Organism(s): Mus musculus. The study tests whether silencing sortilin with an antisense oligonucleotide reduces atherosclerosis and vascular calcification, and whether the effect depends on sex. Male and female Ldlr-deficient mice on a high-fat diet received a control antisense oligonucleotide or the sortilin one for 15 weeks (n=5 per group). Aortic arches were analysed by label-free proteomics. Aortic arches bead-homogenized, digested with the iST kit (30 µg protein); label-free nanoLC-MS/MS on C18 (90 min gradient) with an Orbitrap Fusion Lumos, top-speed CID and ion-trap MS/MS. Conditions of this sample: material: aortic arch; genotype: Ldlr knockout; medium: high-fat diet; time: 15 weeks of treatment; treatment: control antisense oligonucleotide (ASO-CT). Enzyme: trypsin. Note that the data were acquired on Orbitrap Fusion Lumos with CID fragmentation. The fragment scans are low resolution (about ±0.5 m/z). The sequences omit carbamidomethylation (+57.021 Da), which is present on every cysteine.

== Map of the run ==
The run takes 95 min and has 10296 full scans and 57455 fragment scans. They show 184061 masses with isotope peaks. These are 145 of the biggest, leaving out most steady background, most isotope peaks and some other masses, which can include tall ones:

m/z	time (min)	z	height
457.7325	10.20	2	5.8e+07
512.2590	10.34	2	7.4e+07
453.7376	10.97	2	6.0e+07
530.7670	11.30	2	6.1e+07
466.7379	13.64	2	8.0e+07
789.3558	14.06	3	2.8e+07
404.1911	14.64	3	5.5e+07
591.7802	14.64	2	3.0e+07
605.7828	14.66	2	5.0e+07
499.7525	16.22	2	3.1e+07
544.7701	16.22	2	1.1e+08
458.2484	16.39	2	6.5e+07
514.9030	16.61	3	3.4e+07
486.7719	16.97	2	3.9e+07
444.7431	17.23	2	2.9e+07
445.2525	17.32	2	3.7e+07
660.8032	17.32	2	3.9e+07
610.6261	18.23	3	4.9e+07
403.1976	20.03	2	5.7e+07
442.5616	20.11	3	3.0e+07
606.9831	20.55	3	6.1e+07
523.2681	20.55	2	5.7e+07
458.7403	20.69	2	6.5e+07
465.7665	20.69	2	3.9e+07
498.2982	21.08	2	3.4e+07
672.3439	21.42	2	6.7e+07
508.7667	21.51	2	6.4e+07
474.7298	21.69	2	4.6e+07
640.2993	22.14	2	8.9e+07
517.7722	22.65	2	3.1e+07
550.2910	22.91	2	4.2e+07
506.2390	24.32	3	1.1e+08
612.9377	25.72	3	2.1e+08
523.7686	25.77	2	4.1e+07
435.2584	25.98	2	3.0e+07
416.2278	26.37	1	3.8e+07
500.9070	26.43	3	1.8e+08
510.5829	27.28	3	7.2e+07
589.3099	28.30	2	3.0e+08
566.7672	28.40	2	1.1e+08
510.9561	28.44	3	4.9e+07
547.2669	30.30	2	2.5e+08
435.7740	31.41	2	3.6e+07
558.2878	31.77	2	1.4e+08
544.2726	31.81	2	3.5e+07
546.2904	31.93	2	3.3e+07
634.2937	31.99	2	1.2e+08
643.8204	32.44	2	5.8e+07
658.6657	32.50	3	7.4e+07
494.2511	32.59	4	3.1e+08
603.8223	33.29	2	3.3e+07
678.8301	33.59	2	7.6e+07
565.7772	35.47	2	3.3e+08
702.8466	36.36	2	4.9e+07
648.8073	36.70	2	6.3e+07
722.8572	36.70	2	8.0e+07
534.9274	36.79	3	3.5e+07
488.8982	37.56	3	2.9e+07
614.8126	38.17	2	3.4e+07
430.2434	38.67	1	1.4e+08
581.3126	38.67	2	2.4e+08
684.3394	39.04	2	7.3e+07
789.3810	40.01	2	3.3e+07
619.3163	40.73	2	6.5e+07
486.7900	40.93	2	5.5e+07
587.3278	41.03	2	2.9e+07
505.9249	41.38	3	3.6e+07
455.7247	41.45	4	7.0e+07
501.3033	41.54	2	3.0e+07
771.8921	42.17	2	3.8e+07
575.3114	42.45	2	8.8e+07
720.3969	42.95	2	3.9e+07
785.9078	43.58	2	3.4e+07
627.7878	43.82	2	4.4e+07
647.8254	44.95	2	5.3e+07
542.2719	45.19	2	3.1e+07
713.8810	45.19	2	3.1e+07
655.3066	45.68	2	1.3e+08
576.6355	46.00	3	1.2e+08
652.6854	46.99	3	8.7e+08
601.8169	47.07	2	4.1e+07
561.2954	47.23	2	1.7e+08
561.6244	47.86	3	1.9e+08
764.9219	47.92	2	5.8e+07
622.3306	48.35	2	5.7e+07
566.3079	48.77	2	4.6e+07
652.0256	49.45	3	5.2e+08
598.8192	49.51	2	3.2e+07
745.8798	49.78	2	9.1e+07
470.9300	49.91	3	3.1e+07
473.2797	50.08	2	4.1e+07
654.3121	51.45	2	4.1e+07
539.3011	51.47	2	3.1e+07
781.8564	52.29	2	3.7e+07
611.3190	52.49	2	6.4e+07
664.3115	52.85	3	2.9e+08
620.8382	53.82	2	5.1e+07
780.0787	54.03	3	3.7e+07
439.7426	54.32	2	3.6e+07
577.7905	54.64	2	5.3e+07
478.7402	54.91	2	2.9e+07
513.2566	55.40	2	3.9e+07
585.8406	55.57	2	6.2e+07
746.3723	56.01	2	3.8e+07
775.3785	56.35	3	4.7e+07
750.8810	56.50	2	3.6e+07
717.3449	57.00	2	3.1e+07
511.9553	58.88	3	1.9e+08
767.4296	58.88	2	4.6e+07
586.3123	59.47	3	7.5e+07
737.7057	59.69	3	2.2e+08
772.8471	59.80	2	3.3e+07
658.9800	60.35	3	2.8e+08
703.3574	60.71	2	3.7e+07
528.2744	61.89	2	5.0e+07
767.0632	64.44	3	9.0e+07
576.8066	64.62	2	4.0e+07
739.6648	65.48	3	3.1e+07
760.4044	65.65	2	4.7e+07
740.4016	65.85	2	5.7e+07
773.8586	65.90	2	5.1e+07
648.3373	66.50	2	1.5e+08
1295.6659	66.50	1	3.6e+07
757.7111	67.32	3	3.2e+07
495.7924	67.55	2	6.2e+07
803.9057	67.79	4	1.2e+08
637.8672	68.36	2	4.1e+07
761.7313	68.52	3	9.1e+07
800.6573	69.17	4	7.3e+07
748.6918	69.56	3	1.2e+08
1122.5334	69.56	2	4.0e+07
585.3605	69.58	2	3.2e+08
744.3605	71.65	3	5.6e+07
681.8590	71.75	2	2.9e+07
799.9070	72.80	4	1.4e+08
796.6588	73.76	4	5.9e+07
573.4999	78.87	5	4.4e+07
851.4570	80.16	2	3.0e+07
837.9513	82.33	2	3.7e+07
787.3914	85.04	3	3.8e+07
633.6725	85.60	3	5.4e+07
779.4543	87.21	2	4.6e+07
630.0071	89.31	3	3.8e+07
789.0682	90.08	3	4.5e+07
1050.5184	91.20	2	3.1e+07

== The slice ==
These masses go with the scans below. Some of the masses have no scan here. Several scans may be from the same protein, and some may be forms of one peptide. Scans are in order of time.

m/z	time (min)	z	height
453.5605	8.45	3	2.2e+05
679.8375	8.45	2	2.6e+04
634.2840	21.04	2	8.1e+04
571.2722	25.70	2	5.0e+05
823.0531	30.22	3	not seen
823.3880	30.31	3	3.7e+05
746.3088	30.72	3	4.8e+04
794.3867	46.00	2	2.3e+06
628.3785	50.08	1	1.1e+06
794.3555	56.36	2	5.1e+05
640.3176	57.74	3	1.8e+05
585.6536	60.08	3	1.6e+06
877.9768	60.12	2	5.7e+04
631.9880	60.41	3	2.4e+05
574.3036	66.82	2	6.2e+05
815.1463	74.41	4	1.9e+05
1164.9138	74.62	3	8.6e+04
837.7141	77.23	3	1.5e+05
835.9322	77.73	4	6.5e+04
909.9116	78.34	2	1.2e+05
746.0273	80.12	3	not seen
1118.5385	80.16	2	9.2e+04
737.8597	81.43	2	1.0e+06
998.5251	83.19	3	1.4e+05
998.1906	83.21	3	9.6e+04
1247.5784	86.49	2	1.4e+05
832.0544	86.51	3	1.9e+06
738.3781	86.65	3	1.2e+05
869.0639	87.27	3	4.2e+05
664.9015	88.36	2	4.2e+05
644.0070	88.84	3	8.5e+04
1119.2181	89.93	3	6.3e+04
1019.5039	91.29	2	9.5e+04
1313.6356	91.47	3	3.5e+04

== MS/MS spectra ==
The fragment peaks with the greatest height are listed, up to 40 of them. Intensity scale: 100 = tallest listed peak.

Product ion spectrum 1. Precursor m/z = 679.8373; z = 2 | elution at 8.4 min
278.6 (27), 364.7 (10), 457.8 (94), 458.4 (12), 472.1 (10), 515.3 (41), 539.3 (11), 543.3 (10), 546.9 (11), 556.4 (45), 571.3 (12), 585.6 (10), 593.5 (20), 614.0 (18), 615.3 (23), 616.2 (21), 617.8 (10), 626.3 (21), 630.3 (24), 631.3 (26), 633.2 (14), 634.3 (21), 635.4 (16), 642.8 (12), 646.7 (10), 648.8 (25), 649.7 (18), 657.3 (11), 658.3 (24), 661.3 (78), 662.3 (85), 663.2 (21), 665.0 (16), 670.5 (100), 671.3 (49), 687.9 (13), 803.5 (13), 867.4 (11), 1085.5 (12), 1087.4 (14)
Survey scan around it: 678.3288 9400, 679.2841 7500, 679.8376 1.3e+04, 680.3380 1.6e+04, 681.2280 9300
Proposed peptide: VTEDSGVDRQPR, secure
From: Latent-transforming growth factor beta-binding protein 1 (Ltbp1, Q8CG19)
Peak assignments:
  457.8 y(8)++
  515.3 y(9)++
  539.3 y(4)-NH3+
  556.4 y(4)+
  571.3 b(6)-H2O+
  630.3 y(11)++
  670.5 parent-H2O++
  803.5 b(8)+
  1087.4 b(10)+

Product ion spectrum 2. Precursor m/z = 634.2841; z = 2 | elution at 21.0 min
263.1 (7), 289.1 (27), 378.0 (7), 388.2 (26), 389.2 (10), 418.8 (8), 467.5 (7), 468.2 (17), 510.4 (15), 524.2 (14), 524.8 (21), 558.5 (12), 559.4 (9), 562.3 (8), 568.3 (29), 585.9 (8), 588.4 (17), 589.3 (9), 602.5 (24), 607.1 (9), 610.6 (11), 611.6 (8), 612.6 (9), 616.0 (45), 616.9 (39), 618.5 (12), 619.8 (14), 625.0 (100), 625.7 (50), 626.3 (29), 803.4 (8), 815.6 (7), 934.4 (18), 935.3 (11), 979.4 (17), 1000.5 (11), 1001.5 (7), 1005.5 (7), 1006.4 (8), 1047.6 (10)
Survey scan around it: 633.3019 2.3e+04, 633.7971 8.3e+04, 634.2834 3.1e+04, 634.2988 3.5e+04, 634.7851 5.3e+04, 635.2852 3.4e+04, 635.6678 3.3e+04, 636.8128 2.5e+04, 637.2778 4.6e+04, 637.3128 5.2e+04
Proposed peptide: M(ox)DDSTNSLVGGR, secure
From: Starch-binding domain-containing protein 1 (Stbd1, Q8C7E7)
Peak assignments:
  263.1 b(2)+
  289.1 y(3)+
  378.0 b(3)+
  388.2 y(4)+
  389.2 y(4)+ iso1
  588.4 y(6)+
  625.0 parent-H2O++
  803.4 y(8)+
  979.4 b(9)+
  1005.5 y(10)+

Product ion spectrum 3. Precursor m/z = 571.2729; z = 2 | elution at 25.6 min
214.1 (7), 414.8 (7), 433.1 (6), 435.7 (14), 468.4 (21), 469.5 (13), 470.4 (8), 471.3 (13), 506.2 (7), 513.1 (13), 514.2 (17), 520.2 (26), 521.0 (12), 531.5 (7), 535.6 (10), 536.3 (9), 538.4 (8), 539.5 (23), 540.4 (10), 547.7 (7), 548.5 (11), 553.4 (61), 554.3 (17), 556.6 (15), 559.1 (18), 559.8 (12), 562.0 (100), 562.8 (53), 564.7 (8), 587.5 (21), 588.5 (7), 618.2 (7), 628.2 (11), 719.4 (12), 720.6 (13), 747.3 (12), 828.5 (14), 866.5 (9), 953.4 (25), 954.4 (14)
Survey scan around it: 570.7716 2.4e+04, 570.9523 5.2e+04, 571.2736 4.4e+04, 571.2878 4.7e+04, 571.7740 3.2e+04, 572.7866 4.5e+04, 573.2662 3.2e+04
Proposed peptide: STSFTENDLK, probable
From: Synaptopodin (Synpo, Q8CC35)
Peak assignments:
  471.3 y(4)-H2O+
  506.2 b(5)-H2O+
  562.0 parent-H2O++
  618.2 y(5)+
  719.4 y(6)+
  866.5 y(7)+
  953.4 y(8)+
  954.4 y(8)+ iso1

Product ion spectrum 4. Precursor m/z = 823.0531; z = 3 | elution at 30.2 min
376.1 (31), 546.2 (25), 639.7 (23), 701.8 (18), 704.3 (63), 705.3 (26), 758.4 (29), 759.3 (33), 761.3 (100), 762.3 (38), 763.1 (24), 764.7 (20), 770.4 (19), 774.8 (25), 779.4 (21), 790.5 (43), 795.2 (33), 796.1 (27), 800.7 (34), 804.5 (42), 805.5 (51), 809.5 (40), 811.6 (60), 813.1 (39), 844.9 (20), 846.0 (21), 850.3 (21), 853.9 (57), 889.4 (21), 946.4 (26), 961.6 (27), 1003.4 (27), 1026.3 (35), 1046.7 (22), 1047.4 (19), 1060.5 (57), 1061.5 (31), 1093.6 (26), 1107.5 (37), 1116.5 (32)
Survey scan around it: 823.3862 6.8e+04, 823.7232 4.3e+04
Proposed peptide: ASGIEGHVVQEGNEGGGGAGGTGLGGDK, probable
From: Coiled-coil domain-containing protein 80 (Ccdc80, Q8R2G6)
Peak assignments:
  376.1 y(4)+
  546.2 y(6)+
  639.7 b(13)++
  704.3 y(8)+ or b(14)++
  761.3 y(9)+
  762.3 y(9)+ iso1
  770.4 y(26)+++
  809.5 y(19)++
  844.9 b(19)-H2O++
  853.9 b(19)++
  889.4 y(11)+
  946.4 y(12)+
  961.6 b(22)++
  1003.4 y(13)+
  1046.7 b(24)++
  1060.5 y(14)+
  1061.5 y(14)+ iso1
  1107.5 b(11)+

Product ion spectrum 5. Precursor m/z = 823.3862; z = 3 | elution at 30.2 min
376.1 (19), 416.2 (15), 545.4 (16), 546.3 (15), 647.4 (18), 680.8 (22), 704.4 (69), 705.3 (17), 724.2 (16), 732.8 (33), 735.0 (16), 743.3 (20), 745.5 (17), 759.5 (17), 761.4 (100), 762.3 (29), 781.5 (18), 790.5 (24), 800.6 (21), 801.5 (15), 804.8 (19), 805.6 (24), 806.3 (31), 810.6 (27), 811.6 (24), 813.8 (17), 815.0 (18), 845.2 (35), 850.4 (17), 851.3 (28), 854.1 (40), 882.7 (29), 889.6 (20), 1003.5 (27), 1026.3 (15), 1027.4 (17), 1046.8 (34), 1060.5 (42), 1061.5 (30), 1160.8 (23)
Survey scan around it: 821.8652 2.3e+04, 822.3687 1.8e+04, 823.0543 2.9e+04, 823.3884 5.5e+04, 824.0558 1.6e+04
Proposed peptide: ASGIEGHVVQEGNEGGGGAGGTGLGGDK via the M+1 peak, probable
From: Coiled-coil domain-containing protein 80 (Ccdc80, Q8R2G6)
Peak assignments:
  376.1 y(4)+
  546.3 y(6)+
  647.4 y(7)+
  680.8 y(17)++
  704.4 y(8)+ or b(14)++
  732.8 b(15)++
  745.5 y(18)++
  761.4 y(9)+
  762.3 y(9)+ iso1
  850.4 b(9)+
  854.1 b(19)++
  882.7 b(20)++
  889.6 y(11)+
  1003.5 y(13)+
  1046.8 b(24)++
  1060.5 y(14)+
  1061.5 y(14)+ iso1

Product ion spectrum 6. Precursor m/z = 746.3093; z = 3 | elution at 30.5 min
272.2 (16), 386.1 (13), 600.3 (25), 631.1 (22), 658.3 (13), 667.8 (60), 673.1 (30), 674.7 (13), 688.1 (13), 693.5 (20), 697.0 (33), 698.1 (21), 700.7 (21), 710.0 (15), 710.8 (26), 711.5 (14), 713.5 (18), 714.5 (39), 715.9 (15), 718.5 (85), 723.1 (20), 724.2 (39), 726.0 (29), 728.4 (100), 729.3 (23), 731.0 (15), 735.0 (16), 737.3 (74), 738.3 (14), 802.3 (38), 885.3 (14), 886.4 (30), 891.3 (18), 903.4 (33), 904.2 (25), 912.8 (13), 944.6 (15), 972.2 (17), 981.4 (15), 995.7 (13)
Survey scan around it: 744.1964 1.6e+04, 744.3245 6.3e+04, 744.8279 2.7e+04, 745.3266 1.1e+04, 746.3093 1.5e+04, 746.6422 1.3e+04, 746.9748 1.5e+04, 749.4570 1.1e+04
Proposed peptide: NQEDSEVTPSCVGDM(ox)ADNPR, probable
From: Septin-9 (Septin9, Q80UG5)
Peak assignments:
  272.2 y(2)+
  386.1 y(3)+
  667.8 y(12)++
  693.5 b(13)-H2O++
  718.5 y(13)++
  802.3 b(7)+
  885.3 b(8)-H2O+
  886.4 b(8)-NH3+
  891.3 y(8)+
  903.4 b(8)+

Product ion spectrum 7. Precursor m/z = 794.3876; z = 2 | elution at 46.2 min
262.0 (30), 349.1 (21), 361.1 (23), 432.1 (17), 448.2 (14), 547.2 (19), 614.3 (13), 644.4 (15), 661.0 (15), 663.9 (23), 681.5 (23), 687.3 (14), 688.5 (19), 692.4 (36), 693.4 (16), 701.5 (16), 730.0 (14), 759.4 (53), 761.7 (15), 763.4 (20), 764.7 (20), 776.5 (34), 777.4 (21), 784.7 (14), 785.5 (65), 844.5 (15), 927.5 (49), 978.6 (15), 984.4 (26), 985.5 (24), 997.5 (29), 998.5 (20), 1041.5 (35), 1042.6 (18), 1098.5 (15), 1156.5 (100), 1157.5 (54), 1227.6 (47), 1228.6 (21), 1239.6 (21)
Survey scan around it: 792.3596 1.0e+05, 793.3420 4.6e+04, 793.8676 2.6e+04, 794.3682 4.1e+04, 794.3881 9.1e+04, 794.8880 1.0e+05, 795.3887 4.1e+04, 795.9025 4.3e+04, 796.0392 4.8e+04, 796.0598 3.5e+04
Proposed peptide: GFGFVTFTDPASVDK, favoured
From: a variant or close relative of RNA-binding protein Musashi homolog 2 (Msi2, Q920Q6), if the peptide is right
Peak assignments:
  262.0 b(3)+ or y(2)+
  361.1 y(3)+
  448.2 y(4)+
  663.9 y(12)++
  692.4 y(13)++
  785.5 parent-H2O++
  1227.6 b(12)+
  1228.6 b(12)+ iso1

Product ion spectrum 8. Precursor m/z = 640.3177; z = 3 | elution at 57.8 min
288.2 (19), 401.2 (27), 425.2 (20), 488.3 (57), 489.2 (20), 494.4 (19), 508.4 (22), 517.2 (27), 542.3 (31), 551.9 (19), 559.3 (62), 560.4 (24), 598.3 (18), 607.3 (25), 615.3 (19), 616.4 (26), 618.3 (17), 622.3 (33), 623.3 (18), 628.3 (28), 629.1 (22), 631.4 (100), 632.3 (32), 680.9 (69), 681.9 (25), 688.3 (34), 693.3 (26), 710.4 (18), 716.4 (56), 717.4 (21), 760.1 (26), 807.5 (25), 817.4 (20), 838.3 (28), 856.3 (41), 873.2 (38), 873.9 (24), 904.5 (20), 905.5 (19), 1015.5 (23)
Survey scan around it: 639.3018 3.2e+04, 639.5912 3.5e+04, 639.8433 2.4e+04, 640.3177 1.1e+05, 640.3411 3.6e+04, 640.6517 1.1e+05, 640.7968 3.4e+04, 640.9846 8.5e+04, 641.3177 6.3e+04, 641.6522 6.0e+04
Proposed peptide: GVAGHIMEGYSEEASLLR, secure
From: Synaptopodin (Synpo, Q8CC35)
Peak assignments:
  288.2 y(2)+
  401.2 y(3)+
  488.3 y(4)+
  489.2 y(4)+ iso1
  508.4 b(10)++
  517.2 b(6)-H2O+
  542.3 y(5)-NH3+
  551.9 b(11)++
  559.3 y(5)+
  560.4 y(5)+ iso1
  607.3 b(12)-H2O++
  616.4 b(12)++
  618.3 y(11)-H2O++
  680.9 b(13)++
  688.3 y(6)+
  693.3 y(12)++
  716.4 b(14)++
  760.1 b(15)++
  807.5 b(16)-H2O++
  817.4 y(7)+
  873.2 b(17)++
  904.5 y(8)+
  1015.5 b(10)+

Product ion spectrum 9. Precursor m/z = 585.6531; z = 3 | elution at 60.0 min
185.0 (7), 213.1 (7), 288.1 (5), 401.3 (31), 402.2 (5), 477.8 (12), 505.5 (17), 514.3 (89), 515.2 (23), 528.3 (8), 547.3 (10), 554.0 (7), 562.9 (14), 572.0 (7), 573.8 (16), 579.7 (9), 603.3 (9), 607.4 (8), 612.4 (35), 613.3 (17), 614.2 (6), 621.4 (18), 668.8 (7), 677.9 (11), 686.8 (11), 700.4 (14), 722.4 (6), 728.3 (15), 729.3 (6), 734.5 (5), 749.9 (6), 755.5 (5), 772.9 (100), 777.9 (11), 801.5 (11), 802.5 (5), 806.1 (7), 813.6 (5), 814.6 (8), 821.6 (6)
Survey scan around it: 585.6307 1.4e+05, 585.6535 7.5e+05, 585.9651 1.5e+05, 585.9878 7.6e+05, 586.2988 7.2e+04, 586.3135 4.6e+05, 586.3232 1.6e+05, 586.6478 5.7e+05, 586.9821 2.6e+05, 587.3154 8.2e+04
Proposed peptide: LSFQHDPETSVLILR, secure
From: Neutral alpha-glucosidase AB (Ganab, Q8BHN3)
Peak assignments:
  288.1 y(2)+
  401.3 y(3)+
  402.2 y(3)+ iso1
  477.8 b(8)++
  505.5 y(9)-H2O++
  514.3 y(4)+
  515.2 y(4)+ iso1
  528.3 b(9)++
  562.9 b(10)-H2O++ or y(10)-H2O++
  579.7 parent-H2O+++
  612.4 b(11)-H2O++
  621.4 b(11)++
  668.8 b(12)-H2O++
  677.9 b(12)++
  700.4 y(6)+
  728.3 b(6)+
  729.3 b(6)+ iso1
  734.5 b(13)++
  777.9 y(13)++
  801.5 y(7)+
  802.5 y(7)+ iso1
  821.6 y(14)++

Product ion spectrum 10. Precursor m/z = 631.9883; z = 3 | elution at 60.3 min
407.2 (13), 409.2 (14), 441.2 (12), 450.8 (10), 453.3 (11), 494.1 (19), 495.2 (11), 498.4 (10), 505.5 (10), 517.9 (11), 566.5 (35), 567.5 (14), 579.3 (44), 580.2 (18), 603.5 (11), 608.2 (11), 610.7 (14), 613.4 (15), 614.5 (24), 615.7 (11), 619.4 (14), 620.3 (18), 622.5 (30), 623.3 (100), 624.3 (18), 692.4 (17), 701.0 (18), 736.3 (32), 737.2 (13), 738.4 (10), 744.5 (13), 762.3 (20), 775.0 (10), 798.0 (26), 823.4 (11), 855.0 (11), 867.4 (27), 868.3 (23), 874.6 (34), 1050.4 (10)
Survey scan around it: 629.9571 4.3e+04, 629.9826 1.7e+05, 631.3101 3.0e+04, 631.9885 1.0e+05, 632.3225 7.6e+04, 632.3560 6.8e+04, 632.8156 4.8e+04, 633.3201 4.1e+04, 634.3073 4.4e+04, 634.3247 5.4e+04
Proposed peptide: AGKPVICATQ(deam)MLESM(ox)IK, favoured
From: Pyruvate kinase PKM (Pkm, P52480), if the peptide is right
Peak assignments:
  407.2 y(3)+
  453.3 b(5)+
  494.1 y(4)+
  566.5 b(6)+
  567.5 b(6)+ iso1
  623.3 y(5)+
  624.3 y(5)+ iso1
  701.0 b(13)++
  736.3 y(6)+
  737.2 y(6)+ iso1
  744.5 b(14)++
  867.4 y(7)+
  874.6 b(16)++

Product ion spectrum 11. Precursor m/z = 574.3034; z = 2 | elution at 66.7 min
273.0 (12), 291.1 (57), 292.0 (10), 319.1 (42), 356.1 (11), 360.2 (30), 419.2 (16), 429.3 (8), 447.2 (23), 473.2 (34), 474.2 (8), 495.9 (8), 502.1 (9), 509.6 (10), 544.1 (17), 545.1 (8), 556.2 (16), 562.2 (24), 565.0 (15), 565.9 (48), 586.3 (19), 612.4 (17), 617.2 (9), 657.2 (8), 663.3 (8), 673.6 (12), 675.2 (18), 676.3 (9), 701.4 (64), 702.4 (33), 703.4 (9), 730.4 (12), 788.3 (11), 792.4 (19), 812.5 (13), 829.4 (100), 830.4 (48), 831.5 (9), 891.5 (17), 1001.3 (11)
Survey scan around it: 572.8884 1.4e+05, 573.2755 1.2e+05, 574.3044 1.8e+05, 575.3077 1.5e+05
Proposed peptide: EIGFDLNIQV, probable; or EIGFDLINQV, outside chance
From: Cilia and flagella associated protein 47 (Cfap47, J3QP97)
Peak assignments, assuming the first:
  419.2 a(4)+
  429.3 b(4)-H2O+
  447.2 b(4)+
  473.2 y(4)+
  474.2 y(4)+ iso1
  562.2 b(5)+
  586.3 y(5)+
  657.2 b(6)-H2O+
  675.2 b(6)+
  676.3 b(6)+ iso1
  701.4 y(6)+
  702.4 y(6)+ iso1

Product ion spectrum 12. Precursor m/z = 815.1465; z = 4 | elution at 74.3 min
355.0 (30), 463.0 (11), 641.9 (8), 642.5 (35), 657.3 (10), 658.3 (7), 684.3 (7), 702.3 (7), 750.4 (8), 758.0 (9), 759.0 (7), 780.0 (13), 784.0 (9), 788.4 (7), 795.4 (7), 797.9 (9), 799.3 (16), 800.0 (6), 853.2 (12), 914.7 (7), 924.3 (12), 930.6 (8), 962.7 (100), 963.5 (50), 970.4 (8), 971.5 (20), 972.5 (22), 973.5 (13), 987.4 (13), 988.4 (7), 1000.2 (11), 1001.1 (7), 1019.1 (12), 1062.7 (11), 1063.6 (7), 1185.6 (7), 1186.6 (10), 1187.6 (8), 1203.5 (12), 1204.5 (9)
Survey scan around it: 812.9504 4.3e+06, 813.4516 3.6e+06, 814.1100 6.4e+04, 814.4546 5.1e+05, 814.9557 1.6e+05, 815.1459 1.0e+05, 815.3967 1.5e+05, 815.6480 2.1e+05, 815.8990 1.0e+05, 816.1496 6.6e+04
Proposed peptide: PYGPTSVGLDFSLP(ox)GMEHVYGIPEHADSLR, uncertain; or PYGPTSVGLDFSLPGM(ox)EHVYGIPEHADSLR, uncertain
From: Neutral alpha-glucosidase AB (Ganab, Q8BHN3)
Peak assignments, assuming the first:
  463.0 y(8)++
  684.3 b(7)-H2O+
  702.3 b(7)+
  758.0 y(20)+++
  853.2 y(23)+++
  924.3 y(8)+
  962.7 y(17)++
  987.4 b(10)+
  988.4 b(10)+ iso1
  1019.1 y(18)++
  1062.7 y(19)++
  1203.5 b(12)-H2O+
  1204.5 b(12)-H2O+ iso1

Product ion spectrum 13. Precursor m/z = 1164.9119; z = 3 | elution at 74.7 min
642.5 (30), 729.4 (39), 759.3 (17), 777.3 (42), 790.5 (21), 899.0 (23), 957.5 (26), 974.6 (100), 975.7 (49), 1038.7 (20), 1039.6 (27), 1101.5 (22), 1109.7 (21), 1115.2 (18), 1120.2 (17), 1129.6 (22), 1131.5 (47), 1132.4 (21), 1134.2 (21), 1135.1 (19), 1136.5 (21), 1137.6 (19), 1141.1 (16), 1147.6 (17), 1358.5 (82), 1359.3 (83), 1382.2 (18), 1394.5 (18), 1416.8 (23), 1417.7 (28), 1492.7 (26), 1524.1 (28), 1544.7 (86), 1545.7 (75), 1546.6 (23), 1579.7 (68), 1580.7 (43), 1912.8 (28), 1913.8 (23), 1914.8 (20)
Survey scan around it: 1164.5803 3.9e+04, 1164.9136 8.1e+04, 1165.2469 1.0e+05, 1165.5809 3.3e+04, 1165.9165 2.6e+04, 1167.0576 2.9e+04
Proposed peptide: SSPGLYTAPVQDSLQPTAVSPTYSSDISPVSPSR via the M+1 peak, probable
From: Synaptopodin (Synpo, Q8CC35)
Peak assignments:
  642.5 y(6)+
  729.4 y(7)+
  759.3 b(8)-H2O+
  777.3 b(8)+
  790.5 y(15)++
  957.5 y(9)+
  974.6 y(19)++
  1038.7 y(20)++
  1101.5 b(11)+
  1129.6 y(22)-H2O++
  1131.5 y(11)+
  1132.4 y(11)+ iso1
  1358.5 y(26)++
  1382.2 b(27)++
  1416.8 b(28)-H2O++ or b(14)+
  1492.7 y(14)+
  1524.1 b(30)++
  1544.7 b(15)+
  1545.7 b(15)+ iso1
  1579.7 y(15)+
  1580.7 y(15)+ iso1
  1912.8 b(19)+
  1913.8 b(19)+ iso1

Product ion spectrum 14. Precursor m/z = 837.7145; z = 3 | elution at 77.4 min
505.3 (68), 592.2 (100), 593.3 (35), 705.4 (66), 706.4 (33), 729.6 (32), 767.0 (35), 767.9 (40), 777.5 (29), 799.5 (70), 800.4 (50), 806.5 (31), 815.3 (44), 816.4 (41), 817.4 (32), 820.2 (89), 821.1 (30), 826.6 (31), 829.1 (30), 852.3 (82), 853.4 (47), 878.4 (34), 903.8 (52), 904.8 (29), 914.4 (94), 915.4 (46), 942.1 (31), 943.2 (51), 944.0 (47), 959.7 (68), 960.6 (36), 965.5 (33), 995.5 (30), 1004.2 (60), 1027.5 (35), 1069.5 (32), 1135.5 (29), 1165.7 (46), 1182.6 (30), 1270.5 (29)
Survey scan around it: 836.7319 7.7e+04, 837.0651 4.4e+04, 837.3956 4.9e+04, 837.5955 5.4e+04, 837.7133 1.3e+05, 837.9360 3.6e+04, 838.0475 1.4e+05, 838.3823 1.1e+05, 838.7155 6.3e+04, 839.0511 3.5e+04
Proposed peptide: unknown

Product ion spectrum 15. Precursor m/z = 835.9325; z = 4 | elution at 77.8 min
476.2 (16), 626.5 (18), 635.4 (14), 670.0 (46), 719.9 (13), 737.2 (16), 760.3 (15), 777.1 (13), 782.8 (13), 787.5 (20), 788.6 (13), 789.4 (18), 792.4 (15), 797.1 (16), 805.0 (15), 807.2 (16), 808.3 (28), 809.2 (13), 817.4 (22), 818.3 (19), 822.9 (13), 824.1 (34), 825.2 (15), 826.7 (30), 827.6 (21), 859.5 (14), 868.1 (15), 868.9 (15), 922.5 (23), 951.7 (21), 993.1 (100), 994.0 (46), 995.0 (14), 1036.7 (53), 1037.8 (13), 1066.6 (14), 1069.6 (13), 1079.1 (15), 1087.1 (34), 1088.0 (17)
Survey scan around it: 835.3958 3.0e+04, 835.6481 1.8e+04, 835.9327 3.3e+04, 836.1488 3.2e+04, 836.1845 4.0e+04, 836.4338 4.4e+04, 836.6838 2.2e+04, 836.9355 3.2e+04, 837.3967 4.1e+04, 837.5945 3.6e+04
Proposed peptide: VTQGPVSATVEVTSPTGFVQSHVLEDVSQSVR, uncertain
From: Synemin (Synm, Q70IV5), if the peptide is right
Peak assignments:
  868.1 y(24)+++
  922.5 b(10)-H2O+
  993.1 y(18)++
  1036.7 y(19)++
  1069.6 b(11)+
  1087.1 y(20)++

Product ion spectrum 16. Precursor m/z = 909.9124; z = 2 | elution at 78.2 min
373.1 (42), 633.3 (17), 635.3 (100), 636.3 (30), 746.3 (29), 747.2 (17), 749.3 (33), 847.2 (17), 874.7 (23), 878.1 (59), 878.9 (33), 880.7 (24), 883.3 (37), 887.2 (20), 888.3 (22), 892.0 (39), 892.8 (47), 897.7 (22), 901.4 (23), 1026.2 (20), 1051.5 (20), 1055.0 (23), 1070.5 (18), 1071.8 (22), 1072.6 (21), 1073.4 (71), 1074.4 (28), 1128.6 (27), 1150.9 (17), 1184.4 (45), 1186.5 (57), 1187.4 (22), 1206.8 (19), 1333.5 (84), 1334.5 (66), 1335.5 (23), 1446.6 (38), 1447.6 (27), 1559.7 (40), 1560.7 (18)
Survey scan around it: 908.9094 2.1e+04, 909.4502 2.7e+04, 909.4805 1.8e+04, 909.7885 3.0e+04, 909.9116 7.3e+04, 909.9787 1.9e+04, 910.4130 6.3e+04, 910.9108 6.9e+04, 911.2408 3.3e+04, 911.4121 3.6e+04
Proposed peptide: MQLIM(ox)LCYN(deam)PDFEK, uncertain
From: Glutathione S-transferase Mu 1 (Gstm1, P10649), if the peptide is right
Peak assignments:
  373.1 b(3)+
  633.3 b(5)+
  635.3 y(5)+
  636.3 y(5)+ iso1
  746.3 b(6)+
  747.2 b(6)+ iso1
  888.3 b(7)-H2O+
  1051.5 b(8)-H2O+
  1073.4 y(8)+
  1074.4 y(8)+ iso1
  1184.4 b(9)+
  1186.5 y(9)+
  1187.4 y(9)+ iso1
  1333.5 y(10)+
  1334.5 y(10)+ iso1
  1446.6 y(11)+
  1447.6 y(11)+ iso1
  1559.7 y(12)+
  1560.7 y(12)+ iso1

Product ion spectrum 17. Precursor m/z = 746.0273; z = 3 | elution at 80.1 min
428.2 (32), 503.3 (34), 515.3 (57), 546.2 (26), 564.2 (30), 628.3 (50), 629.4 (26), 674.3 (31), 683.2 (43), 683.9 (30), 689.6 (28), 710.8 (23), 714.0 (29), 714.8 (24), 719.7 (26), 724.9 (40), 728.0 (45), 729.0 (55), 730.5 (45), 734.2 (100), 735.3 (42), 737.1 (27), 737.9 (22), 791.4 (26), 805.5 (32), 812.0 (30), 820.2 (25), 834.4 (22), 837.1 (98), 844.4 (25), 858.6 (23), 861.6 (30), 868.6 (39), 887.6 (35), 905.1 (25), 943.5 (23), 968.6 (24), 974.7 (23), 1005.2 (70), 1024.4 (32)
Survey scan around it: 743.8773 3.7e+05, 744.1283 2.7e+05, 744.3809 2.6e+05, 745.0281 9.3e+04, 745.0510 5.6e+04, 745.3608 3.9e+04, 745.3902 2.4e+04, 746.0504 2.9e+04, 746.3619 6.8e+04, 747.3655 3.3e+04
Proposed peptide: IDFSTPFQVEEVDDVSPSPK, probable
From: Synemin (Synm, Q70IV5)
Peak assignments:
  428.2 y(4)+
  515.3 y(5)+
  546.2 b(5)-H2O+
  564.2 b(5)+
  812.0 b(14)++
  837.1 y(15)++
  844.4 y(8)+
  861.6 b(15)++
  887.6 y(16)++
  905.1 b(16)++
  943.5 y(9)+

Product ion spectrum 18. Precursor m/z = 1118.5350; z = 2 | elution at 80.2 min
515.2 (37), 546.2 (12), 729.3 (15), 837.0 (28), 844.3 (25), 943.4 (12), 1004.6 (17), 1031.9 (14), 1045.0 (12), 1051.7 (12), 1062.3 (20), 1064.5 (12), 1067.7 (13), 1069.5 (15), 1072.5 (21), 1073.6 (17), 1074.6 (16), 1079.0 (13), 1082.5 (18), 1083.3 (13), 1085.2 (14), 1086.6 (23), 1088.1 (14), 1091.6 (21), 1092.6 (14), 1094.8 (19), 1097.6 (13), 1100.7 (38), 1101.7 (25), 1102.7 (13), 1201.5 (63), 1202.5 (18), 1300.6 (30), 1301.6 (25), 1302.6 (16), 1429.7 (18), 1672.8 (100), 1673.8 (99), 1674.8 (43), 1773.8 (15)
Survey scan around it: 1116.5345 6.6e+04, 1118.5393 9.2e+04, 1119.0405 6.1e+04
The same neutral mass as scan 17, at another charge and at about the same time. The peaks in common include scan 17's y(5)+, y(8)+, y(9)+ and y(15)++.
Proposed peptide: IDFSTPFQVEEVDDVSPSPK, secure
From: Synemin (Synm, Q70IV5)
Peak assignments:
  515.2 y(5)+
  546.2 b(5)-H2O+
  729.3 y(7)+
  837.0 y(15)++
  844.3 y(8)+
  943.4 y(9)+
  1004.6 y(18)++
  1062.3 y(19)++
  1072.5 y(10)+
  1073.6 y(10)+ iso1
  1201.5 y(11)+
  1202.5 y(11)+ iso1
  1300.6 y(12)+
  1301.6 y(12)+ iso1
  1672.8 y(15)+
  1673.8 y(15)+ iso1
  1773.8 y(16)+

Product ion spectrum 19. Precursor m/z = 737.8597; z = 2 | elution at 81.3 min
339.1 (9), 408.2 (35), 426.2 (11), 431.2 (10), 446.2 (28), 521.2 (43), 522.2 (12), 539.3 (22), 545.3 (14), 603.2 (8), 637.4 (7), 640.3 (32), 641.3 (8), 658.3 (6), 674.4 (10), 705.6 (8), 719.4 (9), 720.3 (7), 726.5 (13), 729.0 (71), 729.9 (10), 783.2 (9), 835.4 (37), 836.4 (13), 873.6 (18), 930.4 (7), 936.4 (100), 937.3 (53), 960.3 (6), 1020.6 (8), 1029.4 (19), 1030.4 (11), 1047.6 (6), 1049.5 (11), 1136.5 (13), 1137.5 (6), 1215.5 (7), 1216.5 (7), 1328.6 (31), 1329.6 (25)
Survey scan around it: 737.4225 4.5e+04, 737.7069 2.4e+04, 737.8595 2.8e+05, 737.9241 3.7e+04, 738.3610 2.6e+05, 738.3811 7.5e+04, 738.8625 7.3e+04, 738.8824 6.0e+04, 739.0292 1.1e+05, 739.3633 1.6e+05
Proposed peptide: ESPAAVM(ox)DLVPSDK, uncertain
From: Fucose mutarotase (Fuom, Q8R2K1), if the peptide is right
Peak assignments:
  446.2 y(4)+
  545.3 y(5)+
  640.3 y(6)-H2O+
  641.3 y(6)-H2O+ iso1
  658.3 y(6)+
  674.4 a(7)+
  729.0 parent-H2O++
  930.4 b(9)+
  1029.4 b(10)+
  1030.4 b(10)+ iso1
  1328.6 b(13)+
  1329.6 b(13)+ iso1

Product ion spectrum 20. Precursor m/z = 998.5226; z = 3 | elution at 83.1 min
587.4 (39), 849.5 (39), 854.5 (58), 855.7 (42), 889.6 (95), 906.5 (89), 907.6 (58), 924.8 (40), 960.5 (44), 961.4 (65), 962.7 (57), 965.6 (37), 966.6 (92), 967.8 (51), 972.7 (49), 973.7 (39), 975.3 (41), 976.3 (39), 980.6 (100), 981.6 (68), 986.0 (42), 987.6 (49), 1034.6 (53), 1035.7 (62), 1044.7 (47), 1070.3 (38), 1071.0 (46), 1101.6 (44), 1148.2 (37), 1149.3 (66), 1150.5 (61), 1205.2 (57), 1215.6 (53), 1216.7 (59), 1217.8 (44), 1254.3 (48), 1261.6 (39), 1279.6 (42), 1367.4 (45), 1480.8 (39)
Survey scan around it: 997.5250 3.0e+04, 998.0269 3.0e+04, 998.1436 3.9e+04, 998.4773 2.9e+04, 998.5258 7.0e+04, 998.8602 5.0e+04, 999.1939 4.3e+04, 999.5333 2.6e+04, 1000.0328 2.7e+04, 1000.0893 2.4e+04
Proposed peptide: IDGSLVIRPYTPVTSDEDQGYVDLVIK via the M+1 peak, favoured; or IDGSLVIRPYTPVTSDEDQ(deam)GYVDLVIK, outside chance
From: NADH-cytochrome b5 reductase 1 (Cyb5r1, Q9DB73)
Peak assignments, assuming the first:
  587.4 y(5)+
  849.5 y(7)+
  854.5 b(8)+
  889.6 y(16)++
  906.5 y(8)+
  907.6 y(8)+ iso1
  1034.6 y(9)+
  1070.3 y(19)++
  1148.2 y(20)++
  1215.6 b(11)+
  1254.3 y(22)++
  1367.4 b(25)++
  1480.8 y(13)+

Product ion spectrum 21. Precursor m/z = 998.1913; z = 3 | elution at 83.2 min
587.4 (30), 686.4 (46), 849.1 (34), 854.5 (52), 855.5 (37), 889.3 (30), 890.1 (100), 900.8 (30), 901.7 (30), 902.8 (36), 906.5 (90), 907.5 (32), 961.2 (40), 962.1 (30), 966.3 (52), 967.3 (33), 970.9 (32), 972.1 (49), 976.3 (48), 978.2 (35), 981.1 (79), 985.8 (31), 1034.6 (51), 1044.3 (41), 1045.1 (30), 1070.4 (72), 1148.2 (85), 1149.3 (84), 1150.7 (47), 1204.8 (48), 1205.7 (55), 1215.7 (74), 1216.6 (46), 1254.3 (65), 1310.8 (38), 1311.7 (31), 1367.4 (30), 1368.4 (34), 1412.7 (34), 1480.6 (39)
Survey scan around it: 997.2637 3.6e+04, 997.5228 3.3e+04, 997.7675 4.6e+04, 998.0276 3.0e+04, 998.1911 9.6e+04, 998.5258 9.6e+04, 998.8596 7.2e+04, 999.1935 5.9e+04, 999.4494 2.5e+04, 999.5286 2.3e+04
Proposed peptide: IDGSLVIRPYTPVTSDEDQGYVDLVIK, secure
From: NADH-cytochrome b5 reductase 1 (Cyb5r1, Q9DB73)
Peak assignments:
  587.4 y(5)+
  686.4 y(6)+
  854.5 b(8)+
  889.3 y(16)++
  906.5 y(8)+
  907.5 y(8)+ iso1
  1034.6 y(9)+
  1044.3 b(19)++
  1070.4 y(19)++
  1148.2 y(20)++
  1204.8 y(21)++
  1215.7 b(11)+
  1216.6 b(11)+ iso1
  1254.3 y(22)++
  1310.8 y(23)++
  1367.4 b(25)++
  1480.6 y(13)+

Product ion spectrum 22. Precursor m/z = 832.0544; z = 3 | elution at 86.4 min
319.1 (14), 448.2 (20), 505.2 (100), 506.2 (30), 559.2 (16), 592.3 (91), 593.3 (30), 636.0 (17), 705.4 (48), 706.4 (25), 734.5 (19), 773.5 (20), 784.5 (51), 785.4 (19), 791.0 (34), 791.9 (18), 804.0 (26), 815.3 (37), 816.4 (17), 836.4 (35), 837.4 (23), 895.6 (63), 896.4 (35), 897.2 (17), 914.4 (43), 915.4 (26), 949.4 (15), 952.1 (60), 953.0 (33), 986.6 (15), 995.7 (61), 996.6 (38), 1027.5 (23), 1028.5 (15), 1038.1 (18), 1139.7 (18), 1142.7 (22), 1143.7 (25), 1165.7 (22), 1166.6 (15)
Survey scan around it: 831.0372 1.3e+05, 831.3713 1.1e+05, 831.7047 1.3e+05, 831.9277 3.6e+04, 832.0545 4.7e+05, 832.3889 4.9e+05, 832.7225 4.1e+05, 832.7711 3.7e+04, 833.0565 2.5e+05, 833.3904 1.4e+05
Proposed peptide: AEGSDVANAVLDGADCIMLSGETAK, secure
From: Pyruvate kinase PKM (Pkm, P52480)
Peak assignments:
  319.1 y(3)+
  448.2 y(4)+
  505.2 y(5)+
  506.2 y(5)+ iso1
  559.2 b(6)+
  592.3 y(6)+
  593.3 y(6)+ iso1
  636.0 b(14)++
  705.4 y(7)+
  706.4 y(7)+ iso1
  734.5 y(14)++
  773.5 b(16)++
  791.0 y(15)++
  815.3 b(9)+
  816.4 b(9)+ iso1
  836.4 y(8)+
  837.4 y(8)+ iso1
  895.6 b(18)++
  914.4 b(10)+
  915.4 b(10)+ iso1
  949.4 y(9)+
  952.1 b(19)++
  986.6 b(20)-H2O++
  995.7 b(20)++
  1027.5 b(11)+
  1028.5 b(11)+ iso1
  1165.7 b(24)-H2O++

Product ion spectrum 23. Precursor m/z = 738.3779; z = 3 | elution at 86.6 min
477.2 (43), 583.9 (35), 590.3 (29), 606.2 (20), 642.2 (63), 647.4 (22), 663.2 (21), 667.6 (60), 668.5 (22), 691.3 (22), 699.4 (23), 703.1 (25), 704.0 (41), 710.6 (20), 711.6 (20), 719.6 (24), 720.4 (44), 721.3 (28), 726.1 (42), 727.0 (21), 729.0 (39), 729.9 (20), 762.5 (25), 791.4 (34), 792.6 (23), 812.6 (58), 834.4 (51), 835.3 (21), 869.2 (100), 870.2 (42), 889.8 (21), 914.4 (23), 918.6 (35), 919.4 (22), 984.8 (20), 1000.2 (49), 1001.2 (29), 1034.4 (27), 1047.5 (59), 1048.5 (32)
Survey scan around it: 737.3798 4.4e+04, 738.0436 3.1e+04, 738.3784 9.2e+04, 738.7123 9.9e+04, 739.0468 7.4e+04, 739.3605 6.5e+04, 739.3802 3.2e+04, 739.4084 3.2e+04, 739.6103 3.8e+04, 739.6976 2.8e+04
Proposed peptide: DVYVITDQIPVFVTM(ox)SQKN, uncertain
From: Transmembrane glycoprotein NMB (Gpnmb, Q99P91), if the peptide is right
Peak assignments:
  477.2 b(4)+
  583.9 y(10)++
  590.3 b(5)+
  606.2 y(5)-NH3+
  691.3 b(6)+
  812.6 y(14)++
  869.2 y(15)++
  918.6 y(16)++
  1000.2 y(17)++
  1047.5 b(9)+
  1048.5 b(9)+ iso1

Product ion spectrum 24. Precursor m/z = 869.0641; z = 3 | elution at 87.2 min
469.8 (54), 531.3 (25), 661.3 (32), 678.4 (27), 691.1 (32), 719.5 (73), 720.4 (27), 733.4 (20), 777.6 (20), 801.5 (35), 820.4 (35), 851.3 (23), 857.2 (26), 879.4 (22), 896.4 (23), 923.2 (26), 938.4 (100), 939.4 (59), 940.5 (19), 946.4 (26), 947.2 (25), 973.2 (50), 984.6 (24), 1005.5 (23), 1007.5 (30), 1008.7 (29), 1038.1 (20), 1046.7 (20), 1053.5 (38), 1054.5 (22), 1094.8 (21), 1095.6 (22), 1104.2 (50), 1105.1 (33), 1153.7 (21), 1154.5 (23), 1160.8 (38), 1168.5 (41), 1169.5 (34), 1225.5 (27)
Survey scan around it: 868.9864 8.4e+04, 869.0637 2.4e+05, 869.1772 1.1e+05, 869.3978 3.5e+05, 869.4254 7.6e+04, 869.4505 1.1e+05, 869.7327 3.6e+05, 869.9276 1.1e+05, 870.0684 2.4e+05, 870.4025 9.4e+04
Proposed peptide: DALVDFSEQYGPETDPYFIQDR, secure
From: Latent-transforming growth factor beta-binding protein 1 (Ltbp1, Q8CG19)
Peak assignments:
  469.8 y(7)++
  531.3 y(4)+
  661.3 b(6)+
  678.4 y(5)+
  691.1 y(11)++
  719.5 y(12)++
  938.4 y(7)+
  939.4 y(7)+ iso1
  973.2 y(16)++
  1005.5 b(9)+
  1038.1 b(18)++
  1046.7 y(17)++
  1053.5 y(8)+
  1054.5 y(8)+ iso1
  1104.2 y(18)++
  1153.7 y(19)++
  1154.5 y(9)+
  1168.5 b(10)+
  1169.5 b(10)+ iso1
  1225.5 b(11)+

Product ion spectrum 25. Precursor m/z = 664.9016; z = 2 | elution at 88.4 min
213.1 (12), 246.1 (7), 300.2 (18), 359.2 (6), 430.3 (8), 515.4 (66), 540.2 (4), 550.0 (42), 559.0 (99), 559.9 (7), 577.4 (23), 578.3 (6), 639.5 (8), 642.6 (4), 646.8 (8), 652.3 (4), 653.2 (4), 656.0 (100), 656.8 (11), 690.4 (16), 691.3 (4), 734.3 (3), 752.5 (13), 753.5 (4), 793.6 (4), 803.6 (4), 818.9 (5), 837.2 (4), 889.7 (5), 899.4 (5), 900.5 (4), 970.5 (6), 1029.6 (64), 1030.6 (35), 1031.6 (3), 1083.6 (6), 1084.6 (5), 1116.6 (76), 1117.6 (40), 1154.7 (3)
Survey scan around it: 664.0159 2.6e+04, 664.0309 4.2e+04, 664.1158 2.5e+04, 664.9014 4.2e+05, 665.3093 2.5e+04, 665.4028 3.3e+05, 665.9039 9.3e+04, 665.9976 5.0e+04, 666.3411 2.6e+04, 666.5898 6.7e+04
Proposed peptide: VLSPELLFALAR, secure
From: Fucose mutarotase (Fuom, Q8R2K1)
Peak assignments:
  213.1 b(2)+
  246.1 y(2)+
  300.2 b(3)+
  359.2 y(3)+
  430.3 y(4)+
  515.4 y(9)++
  550.0 y(10)-H2O++
  559.0 y(10)++
  577.4 y(5)+
  578.3 y(5)+ iso1
  639.5 b(6)+
  656.0 parent-H2O++
  690.4 y(6)+
  691.3 y(6)+ iso1
  734.3 b(7)-H2O+
  752.5 b(7)+
  753.5 b(7)+ iso1
  899.4 b(8)+
  970.5 b(9)+
  1029.6 y(9)+
  1030.6 y(9)+ iso1
  1083.6 b(10)+
  1084.6 b(10)+ iso1
  1116.6 y(10)+
  1117.6 y(10)+ iso1
  1154.7 b(11)+

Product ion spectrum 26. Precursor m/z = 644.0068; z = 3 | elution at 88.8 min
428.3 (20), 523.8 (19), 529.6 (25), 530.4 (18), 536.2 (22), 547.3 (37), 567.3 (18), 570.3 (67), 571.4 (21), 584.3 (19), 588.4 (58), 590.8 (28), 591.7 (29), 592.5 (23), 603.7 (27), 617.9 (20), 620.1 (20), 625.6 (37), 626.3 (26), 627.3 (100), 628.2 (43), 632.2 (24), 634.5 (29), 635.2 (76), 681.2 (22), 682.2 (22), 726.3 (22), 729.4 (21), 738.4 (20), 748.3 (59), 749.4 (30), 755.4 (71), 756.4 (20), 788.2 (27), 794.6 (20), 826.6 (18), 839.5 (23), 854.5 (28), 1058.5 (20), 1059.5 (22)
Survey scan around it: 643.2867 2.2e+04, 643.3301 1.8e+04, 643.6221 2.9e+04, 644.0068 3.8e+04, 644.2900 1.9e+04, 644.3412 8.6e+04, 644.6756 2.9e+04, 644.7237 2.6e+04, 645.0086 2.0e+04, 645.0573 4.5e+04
Proposed peptide: DYQEVIQSIVQGPGALGR, probable
From: Rho guanine nucleotide exchange factor 17 (Arhgef17, Q80U35)
Peak assignments:
  536.2 b(4)+
  570.3 y(6)+
  571.4 y(6)+ iso1
  588.4 b(10)++
  591.7 y(12)++
  627.3 y(7)+
  628.2 y(7)+ iso1
  635.2 b(5)+
  681.2 b(12)++
  729.4 b(13)++
  748.3 b(6)+
  749.4 b(6)+ iso1
  755.4 y(8)+
  756.4 y(8)+ iso1
  826.6 y(16)++
  854.5 y(9)+
  1058.5 b(9)-H2O+

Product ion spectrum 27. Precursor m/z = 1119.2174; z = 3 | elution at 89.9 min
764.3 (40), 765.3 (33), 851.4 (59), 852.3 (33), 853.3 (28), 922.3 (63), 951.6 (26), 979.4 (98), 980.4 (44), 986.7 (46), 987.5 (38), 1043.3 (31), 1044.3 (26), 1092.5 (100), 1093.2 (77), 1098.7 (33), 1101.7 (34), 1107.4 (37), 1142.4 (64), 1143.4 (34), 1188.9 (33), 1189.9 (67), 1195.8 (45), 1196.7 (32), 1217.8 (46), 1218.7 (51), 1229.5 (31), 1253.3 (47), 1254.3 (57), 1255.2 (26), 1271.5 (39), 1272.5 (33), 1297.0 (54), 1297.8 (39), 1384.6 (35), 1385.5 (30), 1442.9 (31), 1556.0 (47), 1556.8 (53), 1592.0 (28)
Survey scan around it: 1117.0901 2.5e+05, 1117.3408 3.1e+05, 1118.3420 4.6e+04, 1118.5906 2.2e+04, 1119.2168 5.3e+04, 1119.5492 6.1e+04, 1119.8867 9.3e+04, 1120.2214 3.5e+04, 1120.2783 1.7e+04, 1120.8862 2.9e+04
Proposed peptide: unidentified

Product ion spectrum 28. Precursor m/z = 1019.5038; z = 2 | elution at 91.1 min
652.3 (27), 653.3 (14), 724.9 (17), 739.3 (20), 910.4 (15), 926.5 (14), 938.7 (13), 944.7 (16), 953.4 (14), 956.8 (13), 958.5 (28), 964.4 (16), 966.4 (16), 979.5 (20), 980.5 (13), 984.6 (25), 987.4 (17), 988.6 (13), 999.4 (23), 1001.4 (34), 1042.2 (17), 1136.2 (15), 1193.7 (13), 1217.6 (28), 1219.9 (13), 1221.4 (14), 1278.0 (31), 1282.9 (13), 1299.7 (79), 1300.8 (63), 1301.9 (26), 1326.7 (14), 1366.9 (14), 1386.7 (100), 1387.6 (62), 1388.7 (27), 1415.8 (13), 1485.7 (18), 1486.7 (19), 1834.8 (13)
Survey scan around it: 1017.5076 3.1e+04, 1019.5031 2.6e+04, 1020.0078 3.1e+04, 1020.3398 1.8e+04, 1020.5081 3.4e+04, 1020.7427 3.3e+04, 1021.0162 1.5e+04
Proposed peptide: NYFQVSPEYFSM(ox)LLVGK, probable
From: Coiled-coil domain-containing protein 80 (Ccdc80, Q8R2G6)
Peak assignments:
  652.3 b(5)+
  653.3 b(5)+ iso1
  739.3 b(6)+
  910.4 y(8)+
  1299.7 y(11)+
  1300.8 y(11)+ iso1
  1386.7 y(12)+
  1387.6 y(12)+ iso1
  1485.7 y(13)+
  1486.7 y(13)+ iso1
  1834.8 b(15)+

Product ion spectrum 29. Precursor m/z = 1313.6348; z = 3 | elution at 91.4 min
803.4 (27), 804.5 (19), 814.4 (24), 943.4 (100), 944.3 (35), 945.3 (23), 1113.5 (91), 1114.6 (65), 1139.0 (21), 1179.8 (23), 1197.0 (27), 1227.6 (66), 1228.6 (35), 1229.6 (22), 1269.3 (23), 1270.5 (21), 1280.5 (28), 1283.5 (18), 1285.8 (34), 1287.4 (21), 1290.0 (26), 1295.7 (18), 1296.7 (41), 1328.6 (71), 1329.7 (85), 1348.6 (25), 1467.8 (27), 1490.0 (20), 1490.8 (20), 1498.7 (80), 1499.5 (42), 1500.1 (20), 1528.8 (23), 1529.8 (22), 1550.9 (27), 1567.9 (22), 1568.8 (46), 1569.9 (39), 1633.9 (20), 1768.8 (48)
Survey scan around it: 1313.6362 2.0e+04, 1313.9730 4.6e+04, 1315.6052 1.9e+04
Proposed peptide: VM(ox)YDFAAEPGNNELTVTEGEIITVTNPNVGGGWLEGK via the M+1 peak, uncertain; or VM(ox)YDFAAEPGNNELTVTEGEIITVTN(deam)PNVGGGWLEGK, outside chance; or VM(ox)YDFAAEPGNNELTVTEGEIITVTNPN(deam)VGGGWLEGK, outside chance
From: Sorting nexin-9 (Snx9, Q91VH2)
Peak assignments, assuming the first:
  803.4 y(8)+
  814.4 b(7)+
  943.4 b(8)+
  944.3 b(8)+ iso1
  1113.5 y(11)+
  1114.6 y(11)+ iso1
  1197.0 b(22)-H2O++ or b(22)-NH3++
  1227.6 y(12)+
  1228.6 y(12)+ iso1
  1296.7 b(24)-H2O++
  1328.6 y(13)+
  1498.7 y(29)++
  1528.8 y(15)+
  1529.8 y(15)+ iso1
  1633.9 y(32)++

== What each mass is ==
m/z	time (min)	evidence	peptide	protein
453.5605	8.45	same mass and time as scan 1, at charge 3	VTEDSGVDRQPR	Ltbp1
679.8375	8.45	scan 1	VTEDSGVDRQPR	Ltbp1
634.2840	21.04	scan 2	M(ox)DDSTNSLVGGR	Stbd1
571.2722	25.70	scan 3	STSFTENDLK	Synpo
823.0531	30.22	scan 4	ASGIEGHVVQEGNEGGGGAGGTGLGGDK	Ccdc80
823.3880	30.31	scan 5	ASGIEGHVVQEGNEGGGGAGGTGLGGDK via the M+1 peak	Ccdc80
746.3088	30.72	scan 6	NQEDSEVTPSCVGDM(ox)ADNPR	Septin9
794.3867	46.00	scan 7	GFGFVTFTDPASVDK (uncertain)	a variant or close relative of Msi2, if the peptide is right
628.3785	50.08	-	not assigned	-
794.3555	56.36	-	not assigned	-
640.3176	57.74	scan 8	GVAGHIMEGYSEEASLLR	Synpo
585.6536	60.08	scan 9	LSFQHDPETSVLILR	Ganab
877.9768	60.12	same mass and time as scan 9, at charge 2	LSFQHDPETSVLILR	Ganab
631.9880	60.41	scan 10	AGKPVICATQ(deam)MLESM(ox)IK (uncertain)	Pkm, if the peptide is right
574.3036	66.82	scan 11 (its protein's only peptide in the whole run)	EIGFDLNIQV	Cfap47 (rests on one peptide)
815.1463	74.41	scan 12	PYGPTSVGLDFSLP(ox)GMEHVYGIPEHADSLR (site uncertain)	Ganab
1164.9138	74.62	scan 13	SSPGLYTAPVQDSLQPTAVSPTYSSDISPVSPSR via the M+1 peak	Synpo
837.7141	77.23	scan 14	not assigned	-
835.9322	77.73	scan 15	VTQGPVSATVEVTSPTGFVQSHVLEDVSQSVR (uncertain)	Synm, if the peptide is right
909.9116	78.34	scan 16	MQLIM(ox)LCYN(deam)PDFEK (uncertain)	Gstm1, if the peptide is right
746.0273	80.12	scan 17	IDFSTPFQVEEVDDVSPSPK	Synm
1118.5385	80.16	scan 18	IDFSTPFQVEEVDDVSPSPK	Synm
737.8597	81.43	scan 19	ESPAAVM(ox)DLVPSDK (only a guess)	Fuom, if the peptide is right
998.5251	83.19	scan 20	IDGSLVIRPYTPVTSDEDQGYVDLVIK via the M+1 peak (uncertain)	Cyb5r1
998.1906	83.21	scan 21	IDGSLVIRPYTPVTSDEDQGYVDLVIK	Cyb5r1
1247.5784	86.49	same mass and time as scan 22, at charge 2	AEGSDVANAVLDGADCIMLSGETAK	Pkm
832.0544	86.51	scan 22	AEGSDVANAVLDGADCIMLSGETAK	Pkm
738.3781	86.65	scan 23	DVYVITDQIPVFVTM(ox)SQKN (only a guess)	Gpnmb, if the peptide is right
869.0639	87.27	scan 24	DALVDFSEQYGPETDPYFIQDR	Ltbp1
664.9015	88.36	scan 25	VLSPELLFALAR	Fuom
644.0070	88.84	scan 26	DYQEVIQSIVQGPGALGR	Arhgef17
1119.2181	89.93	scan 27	not assigned	-
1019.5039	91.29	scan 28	NYFQVSPEYFSM(ox)LLVGK	Ccdc80
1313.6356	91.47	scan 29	VM(ox)YDFAAEPGNNELTVTEGEIITVTNPNVGGGWLEGK via the M+1 peak (uncertain)	Snx9

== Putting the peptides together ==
- Scans 1 and 24: 2 peptides of Latent-transforming growth factor beta-binding protein 1 (Ltbp1, Q8CG19). These scans cover residues 1323-1334 and 1582-1603 of its 1712 residues.
- Scans 3, 8 and 13: 3 peptides of Synaptopodin (Synpo, Q8CC35). These scans cover residues 132-141, 234-251 and 863-896 of its 929 residues.
- Scans 4, 5 and 28: 2 peptides of Coiled-coil domain-containing protein 80 (Ccdc80, Q8R2G6). These scans cover residues 283-310 and 854-870 of its 949 residues.
- Scans 9 and 12: 2 peptides of Neutral alpha-glucosidase AB (Ganab, Q8BHN3). These scans cover residues 238-267 and 915-929 of its 944 residues.